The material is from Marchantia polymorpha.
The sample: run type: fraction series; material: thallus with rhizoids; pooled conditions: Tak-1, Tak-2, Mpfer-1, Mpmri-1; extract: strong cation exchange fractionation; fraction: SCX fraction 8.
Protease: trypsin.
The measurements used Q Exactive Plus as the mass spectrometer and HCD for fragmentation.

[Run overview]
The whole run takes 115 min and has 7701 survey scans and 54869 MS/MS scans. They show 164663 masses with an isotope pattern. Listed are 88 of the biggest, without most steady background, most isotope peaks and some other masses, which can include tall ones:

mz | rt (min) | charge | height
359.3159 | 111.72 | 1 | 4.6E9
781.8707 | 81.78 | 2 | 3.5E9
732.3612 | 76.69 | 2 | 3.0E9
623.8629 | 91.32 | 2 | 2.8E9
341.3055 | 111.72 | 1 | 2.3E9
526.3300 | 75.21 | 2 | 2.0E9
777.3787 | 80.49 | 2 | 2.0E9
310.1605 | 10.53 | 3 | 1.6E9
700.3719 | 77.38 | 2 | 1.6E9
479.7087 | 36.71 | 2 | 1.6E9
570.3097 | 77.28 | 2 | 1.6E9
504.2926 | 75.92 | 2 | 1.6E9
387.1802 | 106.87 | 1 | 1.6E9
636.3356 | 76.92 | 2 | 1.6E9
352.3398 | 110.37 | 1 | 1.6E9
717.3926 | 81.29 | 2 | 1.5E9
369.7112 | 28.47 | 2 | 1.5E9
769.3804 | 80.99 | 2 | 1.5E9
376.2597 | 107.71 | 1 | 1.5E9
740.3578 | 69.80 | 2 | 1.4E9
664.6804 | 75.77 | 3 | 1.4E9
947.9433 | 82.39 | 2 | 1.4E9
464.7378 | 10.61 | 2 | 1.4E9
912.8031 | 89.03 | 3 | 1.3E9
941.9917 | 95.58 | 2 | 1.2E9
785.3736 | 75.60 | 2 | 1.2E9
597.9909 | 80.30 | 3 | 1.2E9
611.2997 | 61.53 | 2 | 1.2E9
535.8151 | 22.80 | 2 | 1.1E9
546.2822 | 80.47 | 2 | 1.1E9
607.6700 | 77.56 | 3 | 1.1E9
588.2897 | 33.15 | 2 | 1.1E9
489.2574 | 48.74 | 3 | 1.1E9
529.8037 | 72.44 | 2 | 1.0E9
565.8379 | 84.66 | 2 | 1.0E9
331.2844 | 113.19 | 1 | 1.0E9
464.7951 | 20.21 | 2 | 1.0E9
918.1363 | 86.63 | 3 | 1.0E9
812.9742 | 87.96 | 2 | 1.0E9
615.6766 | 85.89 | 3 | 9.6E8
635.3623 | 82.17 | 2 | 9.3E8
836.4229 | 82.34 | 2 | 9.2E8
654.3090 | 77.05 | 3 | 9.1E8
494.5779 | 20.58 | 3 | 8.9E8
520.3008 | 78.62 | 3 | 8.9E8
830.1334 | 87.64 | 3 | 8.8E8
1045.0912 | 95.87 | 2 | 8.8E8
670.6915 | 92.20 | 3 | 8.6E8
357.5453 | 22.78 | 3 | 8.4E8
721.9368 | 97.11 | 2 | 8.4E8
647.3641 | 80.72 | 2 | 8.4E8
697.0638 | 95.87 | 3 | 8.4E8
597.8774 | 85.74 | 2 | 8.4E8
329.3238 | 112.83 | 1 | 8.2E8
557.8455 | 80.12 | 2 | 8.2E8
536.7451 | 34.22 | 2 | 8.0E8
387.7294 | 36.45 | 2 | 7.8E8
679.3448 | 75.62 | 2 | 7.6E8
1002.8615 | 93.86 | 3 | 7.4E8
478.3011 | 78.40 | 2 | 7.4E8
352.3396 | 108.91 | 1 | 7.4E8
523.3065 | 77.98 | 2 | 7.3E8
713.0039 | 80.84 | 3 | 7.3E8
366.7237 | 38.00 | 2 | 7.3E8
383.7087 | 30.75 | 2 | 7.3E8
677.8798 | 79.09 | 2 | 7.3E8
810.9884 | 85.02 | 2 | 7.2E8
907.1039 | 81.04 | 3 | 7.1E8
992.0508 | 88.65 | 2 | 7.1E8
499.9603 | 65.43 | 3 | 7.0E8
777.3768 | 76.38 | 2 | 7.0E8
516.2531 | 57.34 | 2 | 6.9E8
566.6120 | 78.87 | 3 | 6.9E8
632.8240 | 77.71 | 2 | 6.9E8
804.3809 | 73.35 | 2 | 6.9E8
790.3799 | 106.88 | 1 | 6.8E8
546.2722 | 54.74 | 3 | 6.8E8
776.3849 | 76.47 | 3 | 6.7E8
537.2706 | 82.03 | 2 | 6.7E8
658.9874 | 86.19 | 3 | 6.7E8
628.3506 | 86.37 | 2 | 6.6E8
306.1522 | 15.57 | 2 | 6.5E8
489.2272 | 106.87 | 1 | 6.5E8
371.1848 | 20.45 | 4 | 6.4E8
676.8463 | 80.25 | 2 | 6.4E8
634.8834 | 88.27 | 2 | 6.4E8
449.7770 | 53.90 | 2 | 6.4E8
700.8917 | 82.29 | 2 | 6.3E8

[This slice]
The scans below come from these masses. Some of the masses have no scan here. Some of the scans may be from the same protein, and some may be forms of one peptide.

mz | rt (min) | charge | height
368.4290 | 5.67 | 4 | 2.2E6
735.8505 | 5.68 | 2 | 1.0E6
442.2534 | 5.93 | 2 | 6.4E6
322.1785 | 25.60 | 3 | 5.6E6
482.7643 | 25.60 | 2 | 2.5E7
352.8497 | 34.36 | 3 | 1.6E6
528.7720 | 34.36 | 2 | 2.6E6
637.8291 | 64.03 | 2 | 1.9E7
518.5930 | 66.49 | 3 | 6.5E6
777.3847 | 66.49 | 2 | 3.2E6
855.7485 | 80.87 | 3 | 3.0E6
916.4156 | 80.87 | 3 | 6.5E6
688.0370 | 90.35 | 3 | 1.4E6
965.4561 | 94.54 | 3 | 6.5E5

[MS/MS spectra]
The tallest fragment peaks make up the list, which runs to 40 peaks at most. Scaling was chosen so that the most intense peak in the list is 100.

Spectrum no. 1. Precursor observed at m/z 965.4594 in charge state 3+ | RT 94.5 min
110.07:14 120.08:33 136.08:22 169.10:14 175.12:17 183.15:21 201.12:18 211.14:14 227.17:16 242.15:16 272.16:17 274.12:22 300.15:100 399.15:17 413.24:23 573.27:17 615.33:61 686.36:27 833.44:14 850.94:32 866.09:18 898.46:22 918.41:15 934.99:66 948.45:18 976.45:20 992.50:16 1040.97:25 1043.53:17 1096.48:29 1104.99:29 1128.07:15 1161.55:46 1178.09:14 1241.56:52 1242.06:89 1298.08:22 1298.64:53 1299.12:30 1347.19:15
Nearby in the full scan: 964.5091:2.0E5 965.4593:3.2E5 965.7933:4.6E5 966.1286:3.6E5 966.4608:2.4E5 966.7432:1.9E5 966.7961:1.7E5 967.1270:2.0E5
Labelled peaks: 615.33: y5 | 686.36: y6 +A | 833.44: y7 +F | 976.45: y16^2+ | 1040.97: y17^2+ +E | 1161.55: y19^2+ +LQ | 1241.56: y20^2+ +C(cam) | 300.15: b3 +ADI | 413.24: b4 +L | 573.27: b5 +C(cam) | 1104.99: b18^2+ | 918.41: y15-NH3^2+ | 1096.48: b18-NH3^2+ | 272.16: a3 | 169.10: internal AP | 227.17: internal IL | 242.15: internal LQ | 274.12: internal LC(cam) | 110.07: imm(H) | 120.08: imm(F) | 1242.06: y20^2+ isotope
Match: ADILC(cam)LQEVQSDHFEEFFAPELEK (highly likely)

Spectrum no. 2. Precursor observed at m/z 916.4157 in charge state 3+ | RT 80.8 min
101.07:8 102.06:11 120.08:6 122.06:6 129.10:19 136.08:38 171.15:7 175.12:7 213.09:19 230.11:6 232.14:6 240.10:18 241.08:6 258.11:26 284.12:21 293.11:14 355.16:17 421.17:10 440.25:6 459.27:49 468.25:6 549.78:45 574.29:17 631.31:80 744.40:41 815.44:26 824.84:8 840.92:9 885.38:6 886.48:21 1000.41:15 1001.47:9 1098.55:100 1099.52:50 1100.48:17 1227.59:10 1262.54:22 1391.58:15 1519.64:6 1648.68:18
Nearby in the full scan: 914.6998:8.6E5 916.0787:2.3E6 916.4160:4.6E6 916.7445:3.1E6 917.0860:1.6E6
Labelled peaks: 175.12: y1 +R | 232.14: y2 +G | 459.27: y5 +GGL | 574.29: y6 +N(deam) | 631.31: y7 +G | 744.40: y8 +L | 815.44: y9 +A | 886.48: y10 +A | 1098.55: y12 +PD | 549.78: y12^2+ | 1227.59: y13 +E | 885.38: b7 | 1000.41: b8 +D | 1262.54: b10 +VY | 1391.58: b11 +E | 1519.64: b12 +Q | 1648.68: b13 +E | 824.84: b13^2+ | 213.09: internal PD | 230.11: internal EQ-CO | 240.10: internal EQ-H2O | 258.11: internal EQ | 284.12: internal PDA | 293.11: internal YE | 355.16: internal QEP | 421.17: internal YEQ | 468.25: internal PDAAL | 101.07: imm(Q) | 102.06: imm(E) | 120.08: imm(F) | 136.08: imm(Y)
Match: KFGYEMEDVYEQEPDAALGN(deam)GGLGR at M+1 (highly likely)

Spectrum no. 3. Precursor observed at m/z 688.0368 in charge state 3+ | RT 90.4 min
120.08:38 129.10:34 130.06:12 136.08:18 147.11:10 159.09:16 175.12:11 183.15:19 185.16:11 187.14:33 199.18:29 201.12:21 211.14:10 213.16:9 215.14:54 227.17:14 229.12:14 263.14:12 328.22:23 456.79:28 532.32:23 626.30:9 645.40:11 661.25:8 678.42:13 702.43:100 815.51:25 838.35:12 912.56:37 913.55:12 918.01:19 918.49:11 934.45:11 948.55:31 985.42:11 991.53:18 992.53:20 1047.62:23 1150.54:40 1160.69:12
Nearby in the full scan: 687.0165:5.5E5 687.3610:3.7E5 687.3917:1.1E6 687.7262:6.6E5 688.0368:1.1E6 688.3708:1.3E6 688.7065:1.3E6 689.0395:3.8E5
Labelled peaks: 263.14: y2 +PF | 532.32: y4 +LR | 645.40: y5 +I | 702.43: y6 +G | 815.51: y7 +L | 912.56: y8 +P | 456.79: y8^2+ | 229.12: b2 +VE | 934.45: b9 | 1150.54: b11 +TD | 201.12: a2 | 183.15: internal PL-CO | 199.18: internal IL-CO | 211.14: internal PL | 227.17: internal IL | 120.08: imm(F)
Match: VEASHPELATDPLGILRPF (highly likely)

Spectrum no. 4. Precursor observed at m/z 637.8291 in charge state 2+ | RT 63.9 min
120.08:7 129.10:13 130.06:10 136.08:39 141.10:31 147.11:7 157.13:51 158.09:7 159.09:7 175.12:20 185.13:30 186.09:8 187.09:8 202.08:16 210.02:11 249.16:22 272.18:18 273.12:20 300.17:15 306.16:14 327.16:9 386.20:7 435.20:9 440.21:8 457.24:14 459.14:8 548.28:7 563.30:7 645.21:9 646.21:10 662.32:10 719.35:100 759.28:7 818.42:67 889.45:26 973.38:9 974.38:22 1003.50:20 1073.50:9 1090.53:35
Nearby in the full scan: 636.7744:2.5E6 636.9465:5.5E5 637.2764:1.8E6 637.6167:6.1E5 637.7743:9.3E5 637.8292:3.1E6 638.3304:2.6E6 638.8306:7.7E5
Labelled peaks: 175.12: y1 +R | 306.16: y2 +M | 435.20: y3 +E | 548.28: y4 +L | 662.32: y5 +N | 719.35: y6 +G | 818.42: y7 +V | 889.45: y8 +A | 1003.50: y9 +N | 1090.53: y10 +S | 185.13: b2 +AL | 386.20: b4 +SN | 457.24: b5 +A | 158.09: y1-NH3 | 1073.50: y10-NH3 | 440.21: b5-NH3 | 157.13: a2 | 186.09: internal NA | 202.08: internal SN | 273.12: internal SNA
Match: ALSNAVGNLEMR (almost certain)

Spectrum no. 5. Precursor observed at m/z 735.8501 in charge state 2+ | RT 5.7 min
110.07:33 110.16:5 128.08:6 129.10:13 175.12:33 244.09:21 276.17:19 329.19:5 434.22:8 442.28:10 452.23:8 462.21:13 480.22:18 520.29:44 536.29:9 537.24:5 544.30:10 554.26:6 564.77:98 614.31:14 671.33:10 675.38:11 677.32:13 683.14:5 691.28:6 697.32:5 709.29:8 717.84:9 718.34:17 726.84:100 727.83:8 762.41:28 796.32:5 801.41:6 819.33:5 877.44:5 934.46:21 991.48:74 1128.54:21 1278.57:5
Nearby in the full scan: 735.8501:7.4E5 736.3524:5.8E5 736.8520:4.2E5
Labelled peaks: 175.12: y1 +R | 675.38: y6 | 762.41: y7 +S | 877.44: y8 +D | 934.46: y9 +G | 991.48: y10 +G | 1128.54: y11 +H | 564.77: y11^2+ | 614.31: y12^2+ +V | 671.33: y13^2+ +N | 244.09: b2 +EN | 480.22: b4 +VH | 537.24: b5 +G | 709.29: b7 +GD | 796.32: b8 +S | 462.21: b4-H2O | 691.28: b7-H2O | 1278.57: b13-H2O | 452.23: a4 | 726.84: p-H2O^2+ | 110.07: imm(H)
Match: ENVHGGDSPSSTKR (almost certain)

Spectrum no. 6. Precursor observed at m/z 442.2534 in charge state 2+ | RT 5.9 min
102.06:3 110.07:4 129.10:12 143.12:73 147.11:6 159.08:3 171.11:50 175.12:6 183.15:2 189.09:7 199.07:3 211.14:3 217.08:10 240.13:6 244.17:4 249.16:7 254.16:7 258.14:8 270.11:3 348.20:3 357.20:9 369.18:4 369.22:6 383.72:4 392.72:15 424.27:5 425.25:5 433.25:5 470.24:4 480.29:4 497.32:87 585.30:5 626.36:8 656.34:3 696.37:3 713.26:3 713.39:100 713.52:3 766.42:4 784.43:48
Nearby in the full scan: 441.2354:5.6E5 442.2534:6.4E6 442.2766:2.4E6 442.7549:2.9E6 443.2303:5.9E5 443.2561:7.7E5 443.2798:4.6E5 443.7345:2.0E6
Labelled peaks: 147.11: y1 +K | 244.17: y2 +P | 497.32: y4 +PR | 249.16: y4^2+ | 626.36: y5 +E | 713.39: y6 +S | 357.20: y6^2+ | 784.43: y7 +A | 392.72: y7^2+ | 171.11: b2 +VA | 258.14: b3 +S | 129.10: y1-H2O | 480.29: y4-NH3 | 696.37: y6-NH3 | 348.20: y6-H2O^2+ | 766.42: y7-H2O | 383.72: y7-H2O^2+ | 240.13: b3-H2O | 369.18: b4-H2O | 143.12: a2 | 433.25: p-H2O^2+ | 159.08: internal AS | 189.09: internal SE-CO | 199.07: internal SE-H2O | 217.08: internal SE | 254.16: internal PR | 470.24: internal SEPR | 102.06: imm(E)
Match: VASEPRPK (almost certain)

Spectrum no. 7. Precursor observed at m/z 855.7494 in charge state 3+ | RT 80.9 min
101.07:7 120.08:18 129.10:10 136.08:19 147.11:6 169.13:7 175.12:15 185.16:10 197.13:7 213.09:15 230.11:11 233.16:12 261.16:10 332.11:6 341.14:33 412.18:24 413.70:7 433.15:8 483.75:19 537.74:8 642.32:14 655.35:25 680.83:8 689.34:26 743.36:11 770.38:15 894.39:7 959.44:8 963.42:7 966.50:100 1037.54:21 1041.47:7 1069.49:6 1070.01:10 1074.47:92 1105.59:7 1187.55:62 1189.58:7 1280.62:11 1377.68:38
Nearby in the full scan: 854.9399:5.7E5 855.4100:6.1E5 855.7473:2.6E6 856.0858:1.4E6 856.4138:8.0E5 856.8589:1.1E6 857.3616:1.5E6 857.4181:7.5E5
Labelled peaks: 175.12: y1 +R | 655.35: y5 | 770.38: y6 +D | 966.50: y8 +PV | 483.75: y8^2+ | 1037.54: y9 +A | 1280.62: y11 +DQ | 1377.68: y12 +P | 689.34: y12^2+ | 642.32: b6 | 743.36: b7 +T | 959.44: b9 +TD | 1074.47: b10 +D | 537.74: b10^2+ | 1187.55: b11 +I | 680.83: y12-NH3^2+ | 413.70: b8-H2O^2+ | 169.13: internal PV-CO | 197.13: internal PV | 213.09: internal PD | 332.11: internal TDD | 341.14: internal PDQ | 412.18: internal PDQA | 433.15: internal TTDD | 101.07: imm(Q) | 120.08: imm(F) | 136.08: imm(Y)
Match: RPDSSVTTDDIPDQAPVDGFYLR at M+1 (almost certain)

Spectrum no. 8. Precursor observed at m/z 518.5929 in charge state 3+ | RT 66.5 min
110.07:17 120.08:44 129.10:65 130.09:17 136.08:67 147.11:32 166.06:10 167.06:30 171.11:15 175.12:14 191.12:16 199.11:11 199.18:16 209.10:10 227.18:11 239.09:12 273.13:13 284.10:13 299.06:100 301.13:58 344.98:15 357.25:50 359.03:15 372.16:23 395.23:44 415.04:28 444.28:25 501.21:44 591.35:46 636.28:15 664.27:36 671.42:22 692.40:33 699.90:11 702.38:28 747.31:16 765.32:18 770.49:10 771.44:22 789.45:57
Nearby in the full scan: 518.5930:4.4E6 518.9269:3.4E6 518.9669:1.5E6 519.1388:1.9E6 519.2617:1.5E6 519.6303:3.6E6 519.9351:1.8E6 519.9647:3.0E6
Labelled peaks: 147.11: y1 +K | 357.25: y3 +PL | 444.28: y4 +S | 591.35: y5 +F | 692.40: y6 +T | 789.45: y7 +P | 395.23: y7^2+ | 301.13: b2 +YH | 372.16: b3 +A | 501.21: b4 +E | 664.27: b5 +Y | 765.32: b6 +T | 129.10: y1-H2O | 130.09: y1-NH3 | 771.44: y7-H2O | 747.31: b6-H2O | 273.13: a2 | 636.28: a5 | 171.11: internal TP-CO | 199.11: internal TP | 209.10: internal HA | 110.07: imm(H) | 120.08: imm(F) | 136.08: imm(Y)
Match: YHAEYTPTFSPLK (almost certain)

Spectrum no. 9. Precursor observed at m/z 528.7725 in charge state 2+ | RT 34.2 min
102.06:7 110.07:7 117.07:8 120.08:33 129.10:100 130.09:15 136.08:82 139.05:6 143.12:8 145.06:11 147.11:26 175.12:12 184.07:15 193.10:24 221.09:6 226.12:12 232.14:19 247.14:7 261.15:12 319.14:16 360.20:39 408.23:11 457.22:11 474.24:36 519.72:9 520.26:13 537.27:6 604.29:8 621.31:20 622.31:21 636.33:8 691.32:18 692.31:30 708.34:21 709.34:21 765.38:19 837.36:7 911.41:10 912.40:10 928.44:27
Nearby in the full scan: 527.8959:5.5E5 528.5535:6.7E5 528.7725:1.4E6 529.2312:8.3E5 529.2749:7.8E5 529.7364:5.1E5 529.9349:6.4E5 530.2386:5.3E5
Labelled peaks: 147.11: y1 +K | 261.15: y2 +N | 408.23: y3 +F | 537.27: y4 +E | 636.33: y5 +V | 765.38: y6 +E | 928.44: y7 +Y | 129.10: y1-H2O | 130.09: y1-NH3 | 911.41: y7-NH3 | 520.26: p-NH3^2+ | 102.06: imm(E) | 120.08: imm(F) | 136.08: imm(Y)
Match: KYEVEFNK (almost certain)

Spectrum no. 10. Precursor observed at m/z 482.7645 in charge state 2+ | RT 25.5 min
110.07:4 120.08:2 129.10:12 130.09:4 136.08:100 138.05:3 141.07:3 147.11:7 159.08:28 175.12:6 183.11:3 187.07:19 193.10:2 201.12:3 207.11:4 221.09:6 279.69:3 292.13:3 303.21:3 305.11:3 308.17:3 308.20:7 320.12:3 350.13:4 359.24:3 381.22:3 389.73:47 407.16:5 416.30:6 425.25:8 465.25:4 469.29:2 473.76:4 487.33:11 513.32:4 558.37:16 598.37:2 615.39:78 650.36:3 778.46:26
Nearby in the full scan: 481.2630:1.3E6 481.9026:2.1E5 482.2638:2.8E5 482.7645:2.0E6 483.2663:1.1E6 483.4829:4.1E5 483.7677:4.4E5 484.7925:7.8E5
Labelled peaks: 147.11: y1 +K | 303.21: y2 +R | 416.30: y3 +L | 487.33: y4 +A | 558.37: y5 +A | 279.69: y5^2+ | 615.39: y6 +G | 308.20: y6^2+ | 778.46: y7 +Y | 389.73: y7^2+ | 425.25: y8^2+ +A | 187.07: b2 +DA | 350.13: b3 +Y | 407.16: b4 +G | 129.10: y1-H2O | 130.09: y1-NH3 | 598.37: y6-NH3 | 381.22: y7-NH3^2+ | 159.08: a2 | 473.76: p-H2O^2+ | 193.10: internal YG-CO | 221.09: internal YG | 292.13: internal AYG | 136.08: imm(Y)
Match: DAYGAALRK (almost certain)

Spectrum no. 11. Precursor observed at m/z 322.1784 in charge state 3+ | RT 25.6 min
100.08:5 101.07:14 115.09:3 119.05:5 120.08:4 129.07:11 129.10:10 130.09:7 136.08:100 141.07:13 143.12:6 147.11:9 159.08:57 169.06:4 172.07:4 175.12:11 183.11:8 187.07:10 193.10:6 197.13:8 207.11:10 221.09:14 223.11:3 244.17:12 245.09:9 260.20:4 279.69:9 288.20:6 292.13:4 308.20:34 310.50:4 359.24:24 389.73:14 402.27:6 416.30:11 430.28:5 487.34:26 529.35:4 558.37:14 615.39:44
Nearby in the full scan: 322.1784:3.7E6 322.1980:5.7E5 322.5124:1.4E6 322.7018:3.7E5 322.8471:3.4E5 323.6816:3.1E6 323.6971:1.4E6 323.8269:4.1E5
The same neutral mass as scan 10, in a different charge state and at about the same time. Recurring here: that scan's b2, y1, y3, y5, y5^2+, y6, y6^2+ and y7^2+.
Labelled peaks: 147.11: y1 +K | 416.30: y3 +LR | 244.17: y4^2+ +A | 558.37: y5 +A | 279.69: y5^2+ | 615.39: y6 +G | 308.20: y6^2+ | 389.73: y7^2+ +Y | 187.07: b2 +DA | 129.10: y1-H2O | 130.09: y1-NH3 | 169.06: b2-H2O | 159.08: a2 | 101.07: internal GA-CO | 129.07: internal GA | 193.10: internal YG-CO | 221.09: internal YG | 292.13: internal AYG | 136.08: imm(Y)
Match: DAYGAALRK (almost certain)

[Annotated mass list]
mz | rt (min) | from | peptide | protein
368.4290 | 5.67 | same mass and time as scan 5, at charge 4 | ENVHGGDSPSSTKR | poly(A)-specific ribonuclease (A0A176W9X4)
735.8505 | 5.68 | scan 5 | ENVHGGDSPSSTKR | poly(A)-specific ribonuclease (A0A176W9X4)
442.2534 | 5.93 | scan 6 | VASEPRPK | Alpha-1,4 glucan phosphorylase (A0A176WM91)
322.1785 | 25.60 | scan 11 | DAYGAALRK | Alpha-1,4 glucan phosphorylase (A0A176WM91)
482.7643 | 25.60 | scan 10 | DAYGAALRK | Alpha-1,4 glucan phosphorylase (A0A176WM91)
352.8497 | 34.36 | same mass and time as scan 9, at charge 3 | KYEVEFNK | poly(A)-specific ribonuclease (A0A176W9X4)
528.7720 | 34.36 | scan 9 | KYEVEFNK | poly(A)-specific ribonuclease (A0A176W9X4)
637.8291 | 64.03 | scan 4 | ALSNAVGNLEMR | Alpha-1,4 glucan phosphorylase (A0A176WM91)
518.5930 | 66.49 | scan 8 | YHAEYTPTFSPLK | Alpha-1,4 glucan phosphorylase (A0A176WM91)
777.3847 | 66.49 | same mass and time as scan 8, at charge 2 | YHAEYTPTFSPLK | Alpha-1,4 glucan phosphorylase (A0A176WM91)
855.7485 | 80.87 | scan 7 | RPDSSVTTDDIPDQAPVDGFYLR at M+1 | poly(A)-specific ribonuclease (A0A176W9X4)
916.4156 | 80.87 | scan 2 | KFGYEMEDVYEQEPDAALGN(deam)GGLGR at M+1 | Alpha-1,4 glucan phosphorylase (A0A176WM91)
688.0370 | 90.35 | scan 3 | VEASHPELATDPLGILRPF | poly(A)-specific ribonuclease (A0A176W9X4)
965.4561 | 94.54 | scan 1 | ADILC(cam)LQEVQSDHFEEFFAPELEK | poly(A)-specific ribonuclease (A0A176W9X4)

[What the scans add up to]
- Scans 1, 3, 5, 7 and 9: 5 peptides of poly(A)-specific ribonuclease (AXG93_773s1260, A0A176W9X4). These scans cover residues 28-50, 373-396, 435-442, 478-491 and 556-574 of its 695 residues.
- Scans 2, 4, 6, 8, 10 and 11: 5 peptides of Alpha-1,4 glucan phosphorylase (AXG93_4145s1050, A0A176WM91). These scans cover residues 62-69, 97-109 and 158-202 of its 948 residues.